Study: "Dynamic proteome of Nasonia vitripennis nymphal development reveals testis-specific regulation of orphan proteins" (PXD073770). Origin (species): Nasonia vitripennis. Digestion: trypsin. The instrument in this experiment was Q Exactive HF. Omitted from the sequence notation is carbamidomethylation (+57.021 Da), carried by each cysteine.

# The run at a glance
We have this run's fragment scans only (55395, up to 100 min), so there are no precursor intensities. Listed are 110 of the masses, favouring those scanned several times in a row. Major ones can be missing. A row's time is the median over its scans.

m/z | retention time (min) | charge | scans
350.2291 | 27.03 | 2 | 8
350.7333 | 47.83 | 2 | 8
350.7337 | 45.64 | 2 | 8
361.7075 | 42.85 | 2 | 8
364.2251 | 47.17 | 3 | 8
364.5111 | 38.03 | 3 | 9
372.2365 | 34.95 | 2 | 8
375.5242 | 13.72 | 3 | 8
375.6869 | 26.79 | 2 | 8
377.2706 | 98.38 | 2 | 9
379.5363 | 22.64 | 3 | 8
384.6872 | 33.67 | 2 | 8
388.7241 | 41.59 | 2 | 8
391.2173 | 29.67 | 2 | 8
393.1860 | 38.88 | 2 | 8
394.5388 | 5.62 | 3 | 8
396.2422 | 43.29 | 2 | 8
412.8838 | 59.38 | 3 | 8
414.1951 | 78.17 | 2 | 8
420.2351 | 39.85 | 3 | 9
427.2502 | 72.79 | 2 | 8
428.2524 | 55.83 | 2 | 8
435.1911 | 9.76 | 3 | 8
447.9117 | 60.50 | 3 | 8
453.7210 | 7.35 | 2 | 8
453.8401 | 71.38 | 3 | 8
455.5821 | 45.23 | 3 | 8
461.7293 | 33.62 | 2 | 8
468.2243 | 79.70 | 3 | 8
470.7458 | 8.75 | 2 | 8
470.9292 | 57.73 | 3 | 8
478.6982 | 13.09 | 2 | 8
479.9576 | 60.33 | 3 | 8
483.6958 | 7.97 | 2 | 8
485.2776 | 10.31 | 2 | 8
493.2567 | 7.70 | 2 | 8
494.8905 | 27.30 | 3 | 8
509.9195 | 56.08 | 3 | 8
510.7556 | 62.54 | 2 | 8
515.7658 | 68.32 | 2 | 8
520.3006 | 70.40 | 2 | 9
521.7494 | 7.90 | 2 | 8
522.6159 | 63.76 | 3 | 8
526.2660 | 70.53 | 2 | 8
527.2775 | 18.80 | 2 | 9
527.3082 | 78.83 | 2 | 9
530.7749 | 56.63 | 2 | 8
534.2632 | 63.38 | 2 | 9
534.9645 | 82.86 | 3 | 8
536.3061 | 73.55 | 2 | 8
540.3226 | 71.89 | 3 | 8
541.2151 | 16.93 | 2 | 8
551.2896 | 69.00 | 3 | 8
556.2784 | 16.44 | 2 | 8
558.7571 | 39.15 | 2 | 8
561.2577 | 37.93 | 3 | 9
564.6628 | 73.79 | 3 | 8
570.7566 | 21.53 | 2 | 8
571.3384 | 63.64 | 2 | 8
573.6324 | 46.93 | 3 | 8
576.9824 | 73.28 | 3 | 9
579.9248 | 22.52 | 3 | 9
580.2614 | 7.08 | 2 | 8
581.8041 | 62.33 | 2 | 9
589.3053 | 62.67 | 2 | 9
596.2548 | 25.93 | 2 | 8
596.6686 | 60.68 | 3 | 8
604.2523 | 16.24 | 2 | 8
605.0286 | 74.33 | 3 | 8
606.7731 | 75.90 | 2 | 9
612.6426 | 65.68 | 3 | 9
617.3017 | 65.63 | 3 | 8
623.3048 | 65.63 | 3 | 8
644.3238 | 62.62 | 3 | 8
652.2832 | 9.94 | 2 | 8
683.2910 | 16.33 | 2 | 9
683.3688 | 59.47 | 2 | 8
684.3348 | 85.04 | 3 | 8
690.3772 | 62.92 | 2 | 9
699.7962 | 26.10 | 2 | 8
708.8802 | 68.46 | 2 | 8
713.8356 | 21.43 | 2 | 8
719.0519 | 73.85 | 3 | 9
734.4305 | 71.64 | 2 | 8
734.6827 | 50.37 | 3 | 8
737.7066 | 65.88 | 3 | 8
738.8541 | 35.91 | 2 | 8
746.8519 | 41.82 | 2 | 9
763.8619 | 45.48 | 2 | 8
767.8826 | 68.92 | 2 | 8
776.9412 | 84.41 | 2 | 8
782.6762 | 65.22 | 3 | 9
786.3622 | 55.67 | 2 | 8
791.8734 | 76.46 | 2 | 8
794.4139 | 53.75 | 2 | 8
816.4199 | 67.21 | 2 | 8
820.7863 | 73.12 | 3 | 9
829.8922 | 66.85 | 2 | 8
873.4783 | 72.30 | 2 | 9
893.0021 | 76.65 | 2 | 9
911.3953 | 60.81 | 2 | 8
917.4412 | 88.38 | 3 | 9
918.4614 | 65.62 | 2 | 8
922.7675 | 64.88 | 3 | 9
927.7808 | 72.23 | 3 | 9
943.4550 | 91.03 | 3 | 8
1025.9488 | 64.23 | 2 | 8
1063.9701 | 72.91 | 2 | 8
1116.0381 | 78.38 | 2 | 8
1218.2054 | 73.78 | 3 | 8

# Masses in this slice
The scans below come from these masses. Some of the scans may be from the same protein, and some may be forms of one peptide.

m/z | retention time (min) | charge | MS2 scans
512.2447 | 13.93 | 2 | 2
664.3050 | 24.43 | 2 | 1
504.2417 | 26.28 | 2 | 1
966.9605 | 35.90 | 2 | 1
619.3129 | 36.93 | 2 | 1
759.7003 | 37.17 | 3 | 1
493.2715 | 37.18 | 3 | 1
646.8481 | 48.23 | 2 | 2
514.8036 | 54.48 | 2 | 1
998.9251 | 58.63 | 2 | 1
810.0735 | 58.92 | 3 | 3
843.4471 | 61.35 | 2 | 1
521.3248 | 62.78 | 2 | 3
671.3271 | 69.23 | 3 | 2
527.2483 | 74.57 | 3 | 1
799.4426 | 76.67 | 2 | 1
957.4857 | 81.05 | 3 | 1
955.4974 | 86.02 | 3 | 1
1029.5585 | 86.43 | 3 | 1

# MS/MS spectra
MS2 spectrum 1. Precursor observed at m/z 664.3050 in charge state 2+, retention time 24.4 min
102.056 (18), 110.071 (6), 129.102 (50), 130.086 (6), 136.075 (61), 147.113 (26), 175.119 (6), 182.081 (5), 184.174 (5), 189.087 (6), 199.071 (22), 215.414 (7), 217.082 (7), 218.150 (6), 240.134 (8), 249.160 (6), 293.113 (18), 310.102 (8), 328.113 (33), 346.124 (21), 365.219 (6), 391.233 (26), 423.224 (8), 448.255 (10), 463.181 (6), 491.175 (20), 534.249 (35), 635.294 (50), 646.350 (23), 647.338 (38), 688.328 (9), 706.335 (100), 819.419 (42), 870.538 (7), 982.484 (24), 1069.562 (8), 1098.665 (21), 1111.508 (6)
Candidate: ESEYLATGSNEK - very strong, 99%
From: Serine-threonine kinase receptor-associated protein (100118098, A0A7M7G1Q3)
Ion assignments: a1+ 102.056, y1-H2O+ 129.102, y1-NH3+ 130.086, immonium Y 136.075, y1+ 147.113, a2+ 189.087, b2-H2O+ 199.071, b2+ 217.082, int(EY) 293.113, b3-H2O+ 328.113, b3+ 346.124, b4-H2O+ 491.175, y5+ 534.249, y6+ 635.294, y7-H2O+ 688.328, y7+ 706.335, y8+ 819.419, y9+ 982.484, y10+ 1111.508

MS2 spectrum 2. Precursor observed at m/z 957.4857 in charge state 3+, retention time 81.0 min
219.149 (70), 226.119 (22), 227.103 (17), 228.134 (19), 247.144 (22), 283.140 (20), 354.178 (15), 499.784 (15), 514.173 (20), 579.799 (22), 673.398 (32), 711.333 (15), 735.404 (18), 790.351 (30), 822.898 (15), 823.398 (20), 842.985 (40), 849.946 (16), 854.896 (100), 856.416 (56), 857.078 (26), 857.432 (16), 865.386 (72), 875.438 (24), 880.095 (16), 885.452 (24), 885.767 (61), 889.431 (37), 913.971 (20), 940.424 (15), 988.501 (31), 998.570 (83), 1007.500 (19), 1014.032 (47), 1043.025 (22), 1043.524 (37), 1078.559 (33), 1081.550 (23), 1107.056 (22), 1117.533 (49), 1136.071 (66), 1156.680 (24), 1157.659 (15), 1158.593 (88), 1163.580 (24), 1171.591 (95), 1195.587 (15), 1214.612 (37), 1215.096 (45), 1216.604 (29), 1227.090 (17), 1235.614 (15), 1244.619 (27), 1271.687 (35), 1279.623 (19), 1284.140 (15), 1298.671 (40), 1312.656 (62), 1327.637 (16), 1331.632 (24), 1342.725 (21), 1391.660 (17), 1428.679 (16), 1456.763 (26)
Candidate: FVGPQADEISEQLNAICPLDKLQER - very strong, 99%
From: Lambda-crystallin (100116345, A0A7M7G2J4)
Ion assignments: a2+ 219.149, int(PQ) 226.119, int(LN) 228.134, b2+ 247.144, int(GPQ) 283.140, int(GPQA) 354.178, y8++ 499.784, y9++ 579.799, y5+ 673.398, y23+++ 875.438, y15++ 913.971, y8+ 998.570, y17++ 1014.032, y18++ 1078.559, y19++ 1136.071, y9+ 1158.593, b21++ 1163.580, y20++ 1171.591, y21-NH3++ 1227.090, y21++ 1235.614, y10+ 1271.687, b23++ 1284.140, y23++ 1312.656, y11+ 1342.725, y12+ 1456.763

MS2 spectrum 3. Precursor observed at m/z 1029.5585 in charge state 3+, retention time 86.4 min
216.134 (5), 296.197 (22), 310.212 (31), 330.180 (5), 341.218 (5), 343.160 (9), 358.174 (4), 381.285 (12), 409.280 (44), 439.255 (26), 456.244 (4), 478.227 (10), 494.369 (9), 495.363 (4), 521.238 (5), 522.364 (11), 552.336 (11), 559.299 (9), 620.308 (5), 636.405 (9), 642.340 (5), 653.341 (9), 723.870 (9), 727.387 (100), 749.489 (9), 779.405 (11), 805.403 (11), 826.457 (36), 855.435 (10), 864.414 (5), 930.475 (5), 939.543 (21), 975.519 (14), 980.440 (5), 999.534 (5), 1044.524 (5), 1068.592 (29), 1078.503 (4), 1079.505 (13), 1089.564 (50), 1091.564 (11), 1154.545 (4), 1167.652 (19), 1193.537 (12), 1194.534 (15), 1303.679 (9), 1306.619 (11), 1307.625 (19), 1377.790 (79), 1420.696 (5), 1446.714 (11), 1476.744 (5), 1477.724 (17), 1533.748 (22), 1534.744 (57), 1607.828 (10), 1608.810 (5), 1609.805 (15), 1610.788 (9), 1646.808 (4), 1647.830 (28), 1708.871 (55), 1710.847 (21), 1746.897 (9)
Candidate: DQVIVSHPVNPPYYVPLVEIVPAPWTR picked at isotope +1 - very strong, 99%
From: Lambda-crystallin (100116345, A0A7M7G2J4)
Ion assignments: int(VPL) 310.212, int(QVI) 341.218, b3+ 343.160, int(PPY) 358.174, int(VPLV) 409.280, int(PLVE) 439.255, b4+ 456.244, int(PPYY) 521.238, int(PLVEI) 552.336, y4+ 559.299, int(PPYYV) 620.308, b6+ 642.340, b13++ 723.870, y6+ 727.387, b7+ 779.405, b14++ 805.403, y7+ 826.457, y8+ 939.543, b9+ 975.519, y9+ 1068.592, b10+ 1089.564, y10+ 1167.652, y12+ 1377.790, b14+ 1609.805, b15+ 1708.871

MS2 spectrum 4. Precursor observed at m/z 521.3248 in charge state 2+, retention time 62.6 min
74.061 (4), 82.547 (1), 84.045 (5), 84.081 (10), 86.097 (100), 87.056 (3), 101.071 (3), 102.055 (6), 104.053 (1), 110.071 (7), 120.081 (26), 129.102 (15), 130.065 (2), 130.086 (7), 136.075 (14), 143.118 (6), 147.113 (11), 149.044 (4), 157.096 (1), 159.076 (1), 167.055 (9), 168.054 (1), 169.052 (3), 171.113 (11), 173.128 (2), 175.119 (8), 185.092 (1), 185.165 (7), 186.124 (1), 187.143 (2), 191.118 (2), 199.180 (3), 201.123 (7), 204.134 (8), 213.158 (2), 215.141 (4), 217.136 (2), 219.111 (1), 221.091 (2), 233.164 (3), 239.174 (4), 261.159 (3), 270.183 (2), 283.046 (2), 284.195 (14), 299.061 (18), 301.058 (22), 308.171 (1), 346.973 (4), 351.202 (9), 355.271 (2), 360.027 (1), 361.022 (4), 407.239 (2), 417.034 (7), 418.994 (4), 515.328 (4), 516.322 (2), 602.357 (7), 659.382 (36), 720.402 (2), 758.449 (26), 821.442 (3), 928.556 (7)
Candidate: IGIVGSGLIGR - very strong, 99%
From: Lambda-crystallin (100116345, A0A7M7G2J4)
Ion assignments: immonium L/I 86.097, int(VG-CO) 129.102, a2+ 143.118, int(VG) 157.096, b2+ 171.113, y1+ 175.119, int(IV-CO) 185.165, int(IV) 213.158, b3+ 284.195, y5+ 515.328, y6+ 602.357, y7+ 659.382, y8+ 758.449, y10+ 928.556

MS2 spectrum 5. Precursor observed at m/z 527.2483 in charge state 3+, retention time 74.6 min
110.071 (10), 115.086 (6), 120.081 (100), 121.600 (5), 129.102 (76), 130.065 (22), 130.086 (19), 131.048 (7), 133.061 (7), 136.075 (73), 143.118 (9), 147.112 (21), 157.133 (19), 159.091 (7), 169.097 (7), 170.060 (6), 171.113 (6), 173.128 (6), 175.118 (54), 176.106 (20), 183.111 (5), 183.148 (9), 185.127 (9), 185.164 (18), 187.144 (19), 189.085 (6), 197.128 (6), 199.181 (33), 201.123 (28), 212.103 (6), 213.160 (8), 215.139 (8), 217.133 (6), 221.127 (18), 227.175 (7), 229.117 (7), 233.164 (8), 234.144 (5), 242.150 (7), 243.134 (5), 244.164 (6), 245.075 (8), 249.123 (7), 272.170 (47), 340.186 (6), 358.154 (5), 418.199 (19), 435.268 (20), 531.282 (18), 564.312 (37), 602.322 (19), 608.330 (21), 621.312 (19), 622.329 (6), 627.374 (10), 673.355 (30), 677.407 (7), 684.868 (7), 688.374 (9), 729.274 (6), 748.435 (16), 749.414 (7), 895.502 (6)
Candidate: none found

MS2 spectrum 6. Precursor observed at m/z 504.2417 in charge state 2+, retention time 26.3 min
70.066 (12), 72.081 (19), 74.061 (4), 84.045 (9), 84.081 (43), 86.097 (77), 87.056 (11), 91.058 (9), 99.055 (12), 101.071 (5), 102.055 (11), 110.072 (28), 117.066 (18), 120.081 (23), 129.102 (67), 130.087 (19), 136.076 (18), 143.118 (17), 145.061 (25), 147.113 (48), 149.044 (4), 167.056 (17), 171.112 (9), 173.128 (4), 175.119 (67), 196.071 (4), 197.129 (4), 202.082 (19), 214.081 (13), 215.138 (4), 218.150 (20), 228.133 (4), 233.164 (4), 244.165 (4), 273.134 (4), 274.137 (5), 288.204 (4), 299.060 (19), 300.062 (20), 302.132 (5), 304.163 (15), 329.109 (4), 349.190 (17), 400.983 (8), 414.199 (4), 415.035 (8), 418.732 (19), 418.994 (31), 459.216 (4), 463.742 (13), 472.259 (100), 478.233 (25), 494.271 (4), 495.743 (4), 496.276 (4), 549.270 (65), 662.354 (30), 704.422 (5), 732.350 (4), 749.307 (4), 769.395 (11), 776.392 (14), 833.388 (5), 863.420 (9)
Candidate: GSSNLAEMAK - strong, 90%
From: Lambda-crystallin (100116345, A0A7M7G2J4)
Ion assignments: immonium E-H2O 84.045, immonium K-NH3 84.081, immonium L/I 86.097, immonium N 87.056, immonium E 102.055, a2+ 117.066, y1-H2O+ 129.102, y1-NH3+ 130.087, b2+ 145.061, y1+ 147.113, b3-H2O+ 214.081, y2+ 218.150, b4-NH3+ 329.109, y3+ 349.190, b5+ 459.216, y4+ 478.233, y5+ 549.270, y6+ 662.354, y7+ 776.392

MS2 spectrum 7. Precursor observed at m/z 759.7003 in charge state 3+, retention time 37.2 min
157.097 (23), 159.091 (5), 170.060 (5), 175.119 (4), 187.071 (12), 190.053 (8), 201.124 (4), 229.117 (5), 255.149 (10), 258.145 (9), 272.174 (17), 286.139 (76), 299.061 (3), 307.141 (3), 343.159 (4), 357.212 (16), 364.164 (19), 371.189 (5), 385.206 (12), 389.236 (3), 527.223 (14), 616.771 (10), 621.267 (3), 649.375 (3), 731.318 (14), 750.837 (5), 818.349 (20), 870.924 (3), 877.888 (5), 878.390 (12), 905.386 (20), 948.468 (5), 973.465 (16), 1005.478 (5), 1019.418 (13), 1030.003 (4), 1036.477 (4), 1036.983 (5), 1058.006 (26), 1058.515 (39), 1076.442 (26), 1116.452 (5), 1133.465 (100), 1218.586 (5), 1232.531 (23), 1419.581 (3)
Candidate: unassigned

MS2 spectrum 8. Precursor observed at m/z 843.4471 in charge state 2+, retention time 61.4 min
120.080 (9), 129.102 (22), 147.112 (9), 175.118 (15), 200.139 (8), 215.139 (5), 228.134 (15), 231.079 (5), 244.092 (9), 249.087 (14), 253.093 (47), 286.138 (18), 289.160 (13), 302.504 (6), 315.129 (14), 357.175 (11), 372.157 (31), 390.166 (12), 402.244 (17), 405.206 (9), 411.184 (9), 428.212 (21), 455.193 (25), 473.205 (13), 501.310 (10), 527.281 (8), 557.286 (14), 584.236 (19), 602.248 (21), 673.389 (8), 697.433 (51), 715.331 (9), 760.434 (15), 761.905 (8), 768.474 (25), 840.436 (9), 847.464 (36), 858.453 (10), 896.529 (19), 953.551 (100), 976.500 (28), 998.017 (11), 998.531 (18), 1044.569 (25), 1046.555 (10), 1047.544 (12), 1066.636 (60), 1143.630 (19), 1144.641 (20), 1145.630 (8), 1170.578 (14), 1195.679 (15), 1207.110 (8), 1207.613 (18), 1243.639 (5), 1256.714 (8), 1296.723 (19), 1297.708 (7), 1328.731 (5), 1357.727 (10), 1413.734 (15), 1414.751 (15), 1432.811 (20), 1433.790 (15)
Candidate: EIM[+15.9949]TEIGQAPVVLNR - very strong, 99%
From: Lambda-crystallin (100116345, A0A7M7G2J4)
Ion assignments: y1+ 175.118, a2+ 215.139, y2+ 289.160, b3-H2O+ 372.157, b3+ 390.166, y3+ 402.244, int(EIGQ) 428.212, b4-H2O+ 473.205, y4+ 501.310, b5-H2O+ 602.248, y6+ 697.433, b6-H2O+ 715.331, y7+ 768.474, y8+ 896.529, y9+ 953.551, y10+ 1066.636, y11+ 1195.679, y12+ 1296.723

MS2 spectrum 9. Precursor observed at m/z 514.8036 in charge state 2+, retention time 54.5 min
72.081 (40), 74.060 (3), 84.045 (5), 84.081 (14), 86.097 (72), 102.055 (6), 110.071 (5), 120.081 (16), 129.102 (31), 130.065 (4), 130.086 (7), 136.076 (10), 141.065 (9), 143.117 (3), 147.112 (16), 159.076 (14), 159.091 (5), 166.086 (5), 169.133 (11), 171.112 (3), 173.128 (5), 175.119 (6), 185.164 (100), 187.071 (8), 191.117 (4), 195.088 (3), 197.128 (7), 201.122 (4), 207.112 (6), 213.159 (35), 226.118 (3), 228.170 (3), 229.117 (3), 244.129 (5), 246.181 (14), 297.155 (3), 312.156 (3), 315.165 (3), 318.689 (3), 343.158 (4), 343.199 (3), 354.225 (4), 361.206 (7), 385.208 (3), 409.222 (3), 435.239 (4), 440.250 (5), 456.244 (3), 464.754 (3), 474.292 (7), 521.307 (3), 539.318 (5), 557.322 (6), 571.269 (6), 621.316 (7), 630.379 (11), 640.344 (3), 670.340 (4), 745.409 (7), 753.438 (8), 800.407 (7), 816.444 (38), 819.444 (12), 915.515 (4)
Candidate: LVADGVLDVK - very strong, 99%
From: Lambda-crystallin (100116345, A0A7M7G2J4)
Ion assignments: immonium V 72.081, immonium K-NH3 84.081, immonium L/I 86.097, y1-H2O+ 129.102, y1-NH3+ 130.086, int(VA-CO) 143.117, y1+ 147.112, int(AD-CO) 159.076, int(VA) 171.112, a2+ 185.164, int(AD) 187.071, int(LD-CO) 201.122, b2+ 213.159, y2-H2O+ 228.170, int(LD) 229.117, y2+ 246.181, int(VADG) 343.158, y3-H2O+ 343.199, y3+ 361.206, int(DGVL) 385.208, b5+ 456.244, y4+ 474.292, y6+ 630.379, y7+ 745.409, y8+ 816.444, y9+ 915.515

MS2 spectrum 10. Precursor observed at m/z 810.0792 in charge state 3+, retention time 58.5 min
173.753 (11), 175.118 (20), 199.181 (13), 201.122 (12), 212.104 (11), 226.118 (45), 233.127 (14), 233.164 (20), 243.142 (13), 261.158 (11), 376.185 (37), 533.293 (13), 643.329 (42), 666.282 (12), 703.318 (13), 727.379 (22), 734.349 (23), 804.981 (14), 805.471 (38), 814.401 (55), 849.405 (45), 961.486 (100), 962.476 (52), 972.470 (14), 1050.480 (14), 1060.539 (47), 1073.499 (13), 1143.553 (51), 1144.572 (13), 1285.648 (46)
Candidate: IFDLNKPEADPQVFSGHTSGIR - strong, 90%
From: Serine-threonine kinase receptor-associated protein (100118098, A0A7M7G1Q3)
Ion assignments: y1+ 175.118, int(PQ) 226.118, a2+ 233.164, b2-H2O+ 243.142, b2+ 261.158, b3+ 376.185, y5+ 533.293, y12++ 643.329, y7+ 727.379, y8+ 814.401, y16++ 849.405, y9+ 961.486, y10+ 1060.539, b10+ 1143.553, y12+ 1285.648

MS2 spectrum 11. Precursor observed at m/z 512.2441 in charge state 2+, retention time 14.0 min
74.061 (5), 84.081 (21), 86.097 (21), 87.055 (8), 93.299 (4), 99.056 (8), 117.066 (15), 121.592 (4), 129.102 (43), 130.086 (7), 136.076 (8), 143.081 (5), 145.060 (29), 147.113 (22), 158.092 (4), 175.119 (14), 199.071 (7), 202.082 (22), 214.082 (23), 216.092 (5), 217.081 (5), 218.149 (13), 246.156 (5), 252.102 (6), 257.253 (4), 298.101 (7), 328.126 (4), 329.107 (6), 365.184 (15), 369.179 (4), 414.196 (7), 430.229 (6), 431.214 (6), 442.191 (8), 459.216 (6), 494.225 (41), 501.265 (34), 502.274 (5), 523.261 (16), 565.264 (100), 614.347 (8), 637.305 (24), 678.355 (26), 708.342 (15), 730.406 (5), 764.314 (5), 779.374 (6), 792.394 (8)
Relative to scan 6, the neutral mass is about 16.00 Da heavier. Shared peaks include scan 6's b2+, b5+, y1+ and y2+. Shifted by that mass: that scan's y5+ to 565.264, y6+ to 678.355, y7+ to 792.394.
Candidate: GSSNLAEM[+15.9949]AK - very strong, 99%
From: Lambda-crystallin (100116345, A0A7M7G2J4)
Ion assignments: immonium K-NH3 84.081, immonium L/I 86.097, immonium N 87.055, a2+ 117.066, y1-H2O+ 129.102, y1-NH3+ 130.086, b2+ 145.060, y1+ 147.113, int(SN) 202.082, b3-H2O+ 214.082, y2+ 218.149, b4-H2O+ 328.126, b4-NH3+ 329.107, y3+ 365.184, y4-CH4SO+ 430.229, y8-H2O++ 431.214, b5-NH3+ 442.191, b5+ 459.216, y4+ 494.225, y5-CH4SO+ 501.265, y5+ 565.264, y6-CH4SO+ 614.347, y6+ 678.355, y7+ 792.394
Looks chimeric with: EDAANNYAR (2+, m/z 512.23): y1+ 175.119, y2+ 246.156, y4+ 523.261, y5+ 637.305, y6+ 708.342, y7+ 779.374

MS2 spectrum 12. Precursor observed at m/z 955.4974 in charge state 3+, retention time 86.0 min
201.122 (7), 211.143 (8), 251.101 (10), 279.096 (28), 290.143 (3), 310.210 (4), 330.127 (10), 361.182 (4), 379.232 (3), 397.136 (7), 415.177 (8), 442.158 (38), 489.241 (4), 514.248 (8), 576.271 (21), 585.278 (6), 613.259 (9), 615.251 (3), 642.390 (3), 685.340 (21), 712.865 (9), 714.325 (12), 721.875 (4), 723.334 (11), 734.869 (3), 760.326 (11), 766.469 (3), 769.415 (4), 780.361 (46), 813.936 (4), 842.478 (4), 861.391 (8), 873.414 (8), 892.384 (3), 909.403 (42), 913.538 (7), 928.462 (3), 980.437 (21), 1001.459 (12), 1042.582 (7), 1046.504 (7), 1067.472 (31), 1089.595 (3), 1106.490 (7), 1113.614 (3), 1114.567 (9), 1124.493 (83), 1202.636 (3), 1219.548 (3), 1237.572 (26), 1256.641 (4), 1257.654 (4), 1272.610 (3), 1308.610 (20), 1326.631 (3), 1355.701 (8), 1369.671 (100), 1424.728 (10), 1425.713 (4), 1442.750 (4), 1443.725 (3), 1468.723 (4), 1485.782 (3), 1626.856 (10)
Candidate: no reliable match

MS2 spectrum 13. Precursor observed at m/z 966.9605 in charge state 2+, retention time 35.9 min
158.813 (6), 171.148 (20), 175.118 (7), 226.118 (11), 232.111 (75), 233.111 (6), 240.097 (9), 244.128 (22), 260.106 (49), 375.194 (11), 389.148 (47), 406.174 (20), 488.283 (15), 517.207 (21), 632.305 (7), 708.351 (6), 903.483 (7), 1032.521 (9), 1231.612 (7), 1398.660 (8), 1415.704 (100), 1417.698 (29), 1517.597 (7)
Candidate: CVEQPSAQENTSIINNK picked at isotope +1 - very strong, 99%
From: Serine-threonine kinase receptor-associated protein (100118098, A0A7M7G1Q3)
Ion assignments: int(QP) 226.118, a2+ 232.111, y2-NH3+ 244.128, b2+ 260.106, y3+ 375.194, b3+ 389.148, y4+ 488.283, b4+ 517.207, y13++ 708.351, y8+ 903.483, y9+ 1032.521, y11+ 1231.612, y13-NH3+ 1398.660, y13+ 1415.704

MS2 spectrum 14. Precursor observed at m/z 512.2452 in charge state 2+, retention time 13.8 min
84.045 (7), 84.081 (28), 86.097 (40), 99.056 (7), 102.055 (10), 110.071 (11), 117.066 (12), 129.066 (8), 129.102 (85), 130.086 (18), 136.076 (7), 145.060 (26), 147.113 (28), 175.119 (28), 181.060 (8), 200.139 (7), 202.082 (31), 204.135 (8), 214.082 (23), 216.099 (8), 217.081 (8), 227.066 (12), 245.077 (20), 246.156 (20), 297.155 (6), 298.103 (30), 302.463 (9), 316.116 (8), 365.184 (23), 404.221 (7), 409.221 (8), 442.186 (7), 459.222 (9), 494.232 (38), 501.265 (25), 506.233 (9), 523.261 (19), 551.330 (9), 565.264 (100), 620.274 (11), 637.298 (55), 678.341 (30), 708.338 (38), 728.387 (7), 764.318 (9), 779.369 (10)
The same precursor as scan 11 and at about the same time. Shared peaks include scan 11's b2+, b5+, y1+, y3+, y4+, y5+ and y6+.
Candidate: GSSNLAEM[+15.9949]AK - strong, 90%
From: Lambda-crystallin (100116345, A0A7M7G2J4)
Ion assignments: immonium E-H2O 84.045, immonium K-NH3 84.081, immonium L/I 86.097, immonium E 102.055, a2+ 117.066, y1-H2O+ 129.102, y1-NH3+ 130.086, b2+ 145.060, y1+ 147.113, y2-H2O+ 200.139, b3-H2O+ 214.082, y3+ 365.184, b5-NH3+ 442.186, b5+ 459.222, y4+ 494.232, y5-CH4SO+ 501.265, y5+ 565.264, y6+ 678.341
Looks chimeric with: EDAANNYAR (2+, m/z 512.23): y1+ 175.119, b2+ 245.077, y2+ 246.156, b3+ 316.116, y3+ 409.221, y4+ 523.261, y6+ 708.338

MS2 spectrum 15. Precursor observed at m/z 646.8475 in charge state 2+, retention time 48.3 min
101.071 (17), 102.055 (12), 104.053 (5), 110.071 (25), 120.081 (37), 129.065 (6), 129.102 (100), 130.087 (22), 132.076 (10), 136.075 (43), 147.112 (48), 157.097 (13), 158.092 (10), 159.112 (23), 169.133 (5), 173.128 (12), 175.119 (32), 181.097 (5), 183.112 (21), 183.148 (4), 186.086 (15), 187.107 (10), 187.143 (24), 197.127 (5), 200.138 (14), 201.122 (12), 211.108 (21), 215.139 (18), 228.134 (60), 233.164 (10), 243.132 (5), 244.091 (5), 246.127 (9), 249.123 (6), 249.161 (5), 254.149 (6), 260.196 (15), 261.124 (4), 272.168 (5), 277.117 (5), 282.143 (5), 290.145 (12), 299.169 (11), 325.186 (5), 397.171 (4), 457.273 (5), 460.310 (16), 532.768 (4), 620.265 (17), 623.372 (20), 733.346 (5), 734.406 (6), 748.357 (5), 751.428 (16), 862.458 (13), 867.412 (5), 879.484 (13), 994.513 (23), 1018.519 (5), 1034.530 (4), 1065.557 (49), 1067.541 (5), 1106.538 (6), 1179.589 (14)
Candidate: LNADQQYSLIK - very strong, 99%
From: Lambda-crystallin (100116345, A0A7M7G2J4)
Ion assignments: immonium Q 101.071, y1-H2O+ 129.102, y1-NH3+ 130.087, immonium Y 136.075, y1+ 147.112, int(NA-CO) 158.092, int(SL-CO) 173.128, int(SL-H2O) 183.112, int(NA) 186.086, a2+ 200.138, int(SL) 201.122, b2-NH3+ 211.108, b2+ 228.134, int(DQ) 244.091, y2+ 260.196, b3-NH3+ 282.143, b3+ 299.169, b4-NH3+ 397.171, y4+ 460.310, y5+ 623.372, y6-NH3+ 734.406, y6+ 751.428, y7-NH3+ 862.458, y7+ 879.484, y8+ 994.513, y9+ 1065.557, y10+ 1179.589

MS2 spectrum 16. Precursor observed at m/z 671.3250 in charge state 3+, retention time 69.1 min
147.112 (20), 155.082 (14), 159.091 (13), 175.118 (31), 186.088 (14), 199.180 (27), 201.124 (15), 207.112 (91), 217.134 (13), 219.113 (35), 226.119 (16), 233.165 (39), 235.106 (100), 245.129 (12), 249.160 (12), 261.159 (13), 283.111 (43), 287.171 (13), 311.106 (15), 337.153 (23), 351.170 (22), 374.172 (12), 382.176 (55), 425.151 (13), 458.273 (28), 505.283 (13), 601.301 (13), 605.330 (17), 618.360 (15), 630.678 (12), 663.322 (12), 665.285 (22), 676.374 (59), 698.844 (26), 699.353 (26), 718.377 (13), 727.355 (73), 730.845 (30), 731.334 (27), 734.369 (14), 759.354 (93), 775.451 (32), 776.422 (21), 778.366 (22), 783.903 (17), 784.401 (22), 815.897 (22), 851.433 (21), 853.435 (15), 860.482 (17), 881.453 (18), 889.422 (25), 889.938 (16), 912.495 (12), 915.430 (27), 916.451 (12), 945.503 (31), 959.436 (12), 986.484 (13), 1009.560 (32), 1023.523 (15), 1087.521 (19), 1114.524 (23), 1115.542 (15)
Candidate: YAFLGPFETAHLNAEGM[+15.9949]K - very strong, 99%
From: Lambda-crystallin (100116345, A0A7M7G2J4)
Ion assignments: y1+ 147.112, a2+ 207.112, b2+ 235.106, y3-CH4SO+ 287.171, y3+ 351.170, int(PFE) 374.172, b3+ 382.176, y6+ 665.285, y13-CH4SO++ 698.844, y14-CH4SO++ 727.355, y13++ 730.845, y14++ 759.354, y7+ 778.366, y15++ 815.897, y8-CH4SO+ 851.433, y16++ 889.422, y8+ 915.430, y17-NH3++ 916.451, y9+ 986.484, y10-CH4SO+ 1023.523, y10+ 1087.521

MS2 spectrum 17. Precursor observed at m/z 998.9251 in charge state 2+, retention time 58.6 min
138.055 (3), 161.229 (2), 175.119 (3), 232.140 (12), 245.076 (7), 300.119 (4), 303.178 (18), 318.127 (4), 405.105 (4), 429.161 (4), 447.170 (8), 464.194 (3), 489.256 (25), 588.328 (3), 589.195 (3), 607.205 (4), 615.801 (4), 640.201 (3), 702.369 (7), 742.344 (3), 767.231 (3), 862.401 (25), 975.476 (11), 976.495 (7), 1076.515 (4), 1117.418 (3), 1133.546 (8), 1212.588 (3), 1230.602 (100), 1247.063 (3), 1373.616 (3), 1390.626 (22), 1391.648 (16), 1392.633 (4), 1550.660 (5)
Candidate: TTDECCPGTICNVWAGR - strong, 90%
From: Uncharacterized protein (A0A7M7IQV2)
Ion assignments: y1+ 175.119, y2+ 232.140, int(DE) 245.076, b3-H2O+ 300.119, y3+ 303.178, b3+ 318.127, int(DEC) 405.105, b4-H2O+ 429.161, b4+ 447.170, y4+ 489.256, y5+ 588.328, b5-H2O+ 589.195, b5+ 607.205, y11++ 615.801, y6+ 702.369, b6+ 767.231, y7+ 862.401, y8+ 975.476, y9+ 1076.515, b10-H2O+ 1117.418, y10+ 1133.546, y11-H2O+ 1212.588, y11+ 1230.602, y12-NH3+ 1373.616, y12+ 1390.626, y13+ 1550.660

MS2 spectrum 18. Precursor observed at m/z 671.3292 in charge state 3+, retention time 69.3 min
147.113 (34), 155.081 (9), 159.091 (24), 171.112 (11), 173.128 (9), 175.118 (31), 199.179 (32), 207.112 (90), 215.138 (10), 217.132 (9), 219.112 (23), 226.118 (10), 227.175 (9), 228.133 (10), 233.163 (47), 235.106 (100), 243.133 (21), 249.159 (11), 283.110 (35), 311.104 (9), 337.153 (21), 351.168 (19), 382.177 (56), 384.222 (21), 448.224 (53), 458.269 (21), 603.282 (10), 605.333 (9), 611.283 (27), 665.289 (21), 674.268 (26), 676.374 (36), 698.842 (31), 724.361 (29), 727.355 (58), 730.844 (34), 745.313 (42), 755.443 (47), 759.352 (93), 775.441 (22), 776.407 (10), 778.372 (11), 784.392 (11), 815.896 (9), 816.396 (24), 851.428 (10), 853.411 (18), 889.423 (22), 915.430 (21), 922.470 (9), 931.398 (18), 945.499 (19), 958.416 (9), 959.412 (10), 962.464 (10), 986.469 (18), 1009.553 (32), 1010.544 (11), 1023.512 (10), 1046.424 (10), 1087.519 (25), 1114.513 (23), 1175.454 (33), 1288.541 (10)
The same precursor as scan 16 and at about the same time. Recurring here: scan 16's y7+, y8+, y9+, y10+, y13++, y14++, y15++ and y16++.
Candidate: YAFLGPFETAHLNAEGM[+15.9949]K - strong, 90%
From: Lambda-crystallin (100116345, A0A7M7G2J4)
Ion assignments: y1+ 147.113, a2+ 207.112, b2+ 235.106, y3+ 351.168, b3+ 382.177, y6+ 665.289, y13-CH4SO++ 698.842, y14-CH4SO++ 727.355, y13++ 730.844, y14++ 759.352, y7+ 778.372, y15++ 815.896, y8-CH4SO+ 851.428, y16++ 889.423, y8+ 915.430, y9-CH4SO+ 922.470, y9+ 986.469, y10-CH4SO+ 1023.512, y10+ 1087.519

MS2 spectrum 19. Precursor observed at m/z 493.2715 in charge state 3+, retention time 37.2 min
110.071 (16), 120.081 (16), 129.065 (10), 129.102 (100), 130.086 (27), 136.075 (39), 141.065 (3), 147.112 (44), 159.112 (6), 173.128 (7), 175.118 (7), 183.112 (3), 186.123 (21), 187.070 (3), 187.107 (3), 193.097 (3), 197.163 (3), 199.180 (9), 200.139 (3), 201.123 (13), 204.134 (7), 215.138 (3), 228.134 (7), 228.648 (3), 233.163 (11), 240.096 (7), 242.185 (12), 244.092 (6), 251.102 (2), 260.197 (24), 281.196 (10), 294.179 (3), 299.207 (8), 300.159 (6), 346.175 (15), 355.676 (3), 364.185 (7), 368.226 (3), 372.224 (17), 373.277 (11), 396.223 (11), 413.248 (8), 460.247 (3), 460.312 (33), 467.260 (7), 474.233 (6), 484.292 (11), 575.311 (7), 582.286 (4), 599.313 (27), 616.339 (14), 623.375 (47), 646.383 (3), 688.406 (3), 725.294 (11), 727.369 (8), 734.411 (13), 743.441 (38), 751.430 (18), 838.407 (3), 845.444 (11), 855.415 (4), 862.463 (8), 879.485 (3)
Relative to scan 15, this peptide measures about 185.11 Da heavier. Recurring here: scan 15's y1+, y2+, y4+, y5+, y6+ and y7+. Moved by the same mass: that scan's b2+ to 413.248 (b4+ here), b3+ to 484.292 (b5+ here).
Candidate: GKLNADQQYSLIK - very strong, 99%
From: Lambda-crystallin (100116345, A0A7M7G2J4)
Ion assignments: y1-H2O+ 129.102, y1-NH3+ 130.086, immonium Y 136.075, y1+ 147.112, int(SL-CO) 173.128, int(SL-H2O) 183.112, b2+ 186.123, int(AD) 187.070, int(LN-CO) 200.139, int(SL) 201.123, int(LN) 228.134, y2-H2O+ 242.185, int(DQ) 244.092, int(YS) 251.102, y2+ 260.197, b3-H2O+ 281.196, b3+ 299.207, b6++ 300.159, b7-NH3++ 355.676, b7++ 364.185, y3+ 373.277, b4-NH3+ 396.223, b4+ 413.248, y4+ 460.312, b5-NH3+ 467.260, b5+ 484.292, b6-NH3+ 582.286, b6+ 599.313, y5+ 623.375, b7+ 727.369, y6-NH3+ 734.411, y6+ 751.430, b8-NH3+ 838.407, b8+ 855.415, y7-NH3+ 862.463, y7+ 879.485

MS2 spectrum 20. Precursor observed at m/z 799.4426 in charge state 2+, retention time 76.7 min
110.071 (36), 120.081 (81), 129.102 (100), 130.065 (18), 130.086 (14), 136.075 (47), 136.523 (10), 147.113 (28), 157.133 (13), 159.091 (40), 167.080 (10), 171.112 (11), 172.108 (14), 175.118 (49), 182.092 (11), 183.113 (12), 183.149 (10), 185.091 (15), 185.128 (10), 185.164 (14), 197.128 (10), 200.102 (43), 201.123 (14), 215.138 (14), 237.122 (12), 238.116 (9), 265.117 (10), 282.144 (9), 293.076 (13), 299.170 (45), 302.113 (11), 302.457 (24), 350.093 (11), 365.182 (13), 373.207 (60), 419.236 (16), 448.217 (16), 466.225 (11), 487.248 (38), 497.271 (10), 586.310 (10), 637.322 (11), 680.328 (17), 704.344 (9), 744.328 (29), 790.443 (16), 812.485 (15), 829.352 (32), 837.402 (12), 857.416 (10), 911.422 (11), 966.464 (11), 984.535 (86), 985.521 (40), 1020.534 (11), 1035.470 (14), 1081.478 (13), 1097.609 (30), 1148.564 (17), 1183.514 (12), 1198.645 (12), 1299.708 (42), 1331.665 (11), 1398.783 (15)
Candidate: QAVTTLGDLLVNPEK - very strong, 99%
From: Uncharacterized protein (100120353, A0A7M7G511)
Ion assignments: y1-H2O+ 129.102, y1-NH3+ 130.086, y1+ 147.113, a2+ 172.108, b2-H2O+ 182.092, b2+ 200.102, b3-NH3+ 282.144, b3+ 299.170, y3+ 373.207, y4+ 487.248, y5+ 586.310, p-H2O++ 790.443, y7+ 812.485, y9+ 984.535, y10+ 1097.609, y11+ 1198.645, y12+ 1299.708, y13+ 1398.783

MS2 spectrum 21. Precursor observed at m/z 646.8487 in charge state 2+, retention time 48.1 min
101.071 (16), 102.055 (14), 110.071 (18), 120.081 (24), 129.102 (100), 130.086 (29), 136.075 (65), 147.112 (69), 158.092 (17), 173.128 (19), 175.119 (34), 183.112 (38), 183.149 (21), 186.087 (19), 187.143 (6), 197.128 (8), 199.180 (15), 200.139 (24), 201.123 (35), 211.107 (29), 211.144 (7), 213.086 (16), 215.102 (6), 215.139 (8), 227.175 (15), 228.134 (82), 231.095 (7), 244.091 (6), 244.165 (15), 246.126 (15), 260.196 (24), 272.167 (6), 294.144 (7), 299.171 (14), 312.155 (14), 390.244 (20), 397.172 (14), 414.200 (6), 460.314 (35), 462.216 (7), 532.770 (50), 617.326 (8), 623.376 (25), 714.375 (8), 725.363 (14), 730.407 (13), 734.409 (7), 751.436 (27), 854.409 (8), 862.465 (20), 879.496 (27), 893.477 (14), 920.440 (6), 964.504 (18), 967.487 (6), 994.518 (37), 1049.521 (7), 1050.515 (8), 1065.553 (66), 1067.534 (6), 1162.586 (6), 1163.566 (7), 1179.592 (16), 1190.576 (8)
Same precursor as scan 15 and at about the same time. The peaks in common include scan 15's y2+, y4+, y5+, y6+, y7+, y8+, y9+ and y10+.
Candidate: LNADQQYSLIK - very strong, 99%
From: Lambda-crystallin (100116345, A0A7M7G2J4)
Ion assignments: immonium Q 101.071, y1-H2O+ 129.102, y1-NH3+ 130.086, immonium Y 136.075, y1+ 147.112, int(NA-CO) 158.092, int(SL-CO) 173.128, int(SL-H2O) 183.112, int(NA) 186.087, int(LI-CO) 199.180, a2+ 200.139, int(SL) 201.123, b2-NH3+ 211.107, int(LI) 227.175, b2+ 228.134, int(DQ) 244.091, y2+ 260.196, b3+ 299.171, b4-NH3+ 397.172, b4+ 414.200, y4+ 460.314, y5+ 623.376, y6-NH3+ 734.409, y6+ 751.436, y7-NH3+ 862.465, y7+ 879.496, y8+ 994.518, y9+ 1065.553, y10+ 1179.592

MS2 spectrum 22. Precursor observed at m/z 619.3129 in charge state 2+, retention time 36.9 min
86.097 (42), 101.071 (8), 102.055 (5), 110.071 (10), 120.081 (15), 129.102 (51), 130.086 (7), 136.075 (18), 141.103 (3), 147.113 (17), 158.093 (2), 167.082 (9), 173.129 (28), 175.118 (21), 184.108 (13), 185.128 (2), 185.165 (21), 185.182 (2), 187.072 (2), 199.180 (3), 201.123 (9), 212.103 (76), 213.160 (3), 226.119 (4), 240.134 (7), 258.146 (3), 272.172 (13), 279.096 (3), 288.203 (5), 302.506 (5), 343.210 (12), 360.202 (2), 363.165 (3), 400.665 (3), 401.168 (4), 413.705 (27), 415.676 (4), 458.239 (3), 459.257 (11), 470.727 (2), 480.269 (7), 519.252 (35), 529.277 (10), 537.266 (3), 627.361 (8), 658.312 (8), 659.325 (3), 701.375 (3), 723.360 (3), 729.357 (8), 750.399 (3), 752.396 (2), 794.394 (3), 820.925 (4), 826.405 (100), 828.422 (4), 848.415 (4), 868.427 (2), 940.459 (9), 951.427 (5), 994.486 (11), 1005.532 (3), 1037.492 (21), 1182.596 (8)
Candidate: SLPNPAEADAPR - very strong, 99%
From: Sinuous (100119070, A0A7M7GAM2)
Ion assignments: immonium L/I 86.097, immonium E 102.055, y1-NH3+ 158.093, a2+ 173.129, y1+ 175.118, int(PN-CO) 184.108, int(AD) 187.072, b2+ 201.123, int(PN) 212.103, y2+ 272.172, y3+ 343.210, y8++ 413.705, y4+ 458.239, y9++ 470.727, y10++ 519.252, y5+ 529.277, y6+ 658.312, y7+ 729.357, y8+ 826.405, y9+ 940.459, y10+ 1037.492

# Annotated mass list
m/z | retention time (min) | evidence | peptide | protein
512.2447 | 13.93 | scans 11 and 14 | GSSNLAEM[+15.9949]AK | Lambda-crystallin (A0A7M7G2J4)
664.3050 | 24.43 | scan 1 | ESEYLATGSNEK | Serine-threonine kinase receptor-associated protein (A0A7M7G1Q3)
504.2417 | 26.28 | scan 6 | GSSNLAEMAK | Lambda-crystallin (A0A7M7G2J4)
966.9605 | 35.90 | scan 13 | CVEQPSAQENTSIINNK picked at isotope +1 | Serine-threonine kinase receptor-associated protein (A0A7M7G1Q3)
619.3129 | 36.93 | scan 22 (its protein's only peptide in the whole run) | SLPNPAEADAPR | Sinuous (A0A7M7GAM2) (rests on one peptide)
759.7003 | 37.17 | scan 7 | not assigned | -
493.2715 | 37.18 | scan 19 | GKLNADQQYSLIK | Lambda-crystallin (A0A7M7G2J4)
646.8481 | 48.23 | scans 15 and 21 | LNADQQYSLIK | Lambda-crystallin (A0A7M7G2J4)
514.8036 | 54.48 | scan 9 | LVADGVLDVK | Lambda-crystallin (A0A7M7G2J4)
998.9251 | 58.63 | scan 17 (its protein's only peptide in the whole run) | TTDECCPGTICNVWAGR | Uncharacterized protein (A0A7M7IQV2) (rests on one peptide)
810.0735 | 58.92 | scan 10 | IFDLNKPEADPQVFSGHTSGIR | Serine-threonine kinase receptor-associated protein (A0A7M7G1Q3)
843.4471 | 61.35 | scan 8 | EIM[+15.9949]TEIGQAPVVLNR | Lambda-crystallin (A0A7M7G2J4)
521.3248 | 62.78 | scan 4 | IGIVGSGLIGR | Lambda-crystallin (A0A7M7G2J4)
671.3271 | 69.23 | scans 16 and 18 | YAFLGPFETAHLNAEGM[+15.9949]K | Lambda-crystallin (A0A7M7G2J4)
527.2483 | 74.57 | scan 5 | not assigned | -
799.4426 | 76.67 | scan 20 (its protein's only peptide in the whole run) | QAVTTLGDLLVNPEK | Uncharacterized protein (A0A7M7G511) (rests on one peptide)
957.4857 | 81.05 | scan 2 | FVGPQADEISEQLNAICPLDKLQER | Lambda-crystallin (A0A7M7G2J4)
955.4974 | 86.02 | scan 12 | not assigned | -
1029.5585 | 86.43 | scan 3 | DQVIVSHPVNPPYYVPLVEIVPAPWTR picked at isotope +1 | Lambda-crystallin (A0A7M7G2J4)

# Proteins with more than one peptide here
- Scans 1, 10 and 13: 3 peptides of Serine-threonine kinase receptor-associated protein (100118098, A0A7M7G1Q3). These scans cover residues 112-123, 127-148 and 307-323 of its 329 residues.
- Scans 2, 3, 4, 6, 8, 9, 11, 14, 15, 16, 18, 19 and 21: 9 peptides of Lambda-crystallin (100116345, A0A7M7G2J4). These scans cover residues 8-18, 63-85, 138-164, 173-187, 208-217, 231-248 and 271-295 of its 317 residues.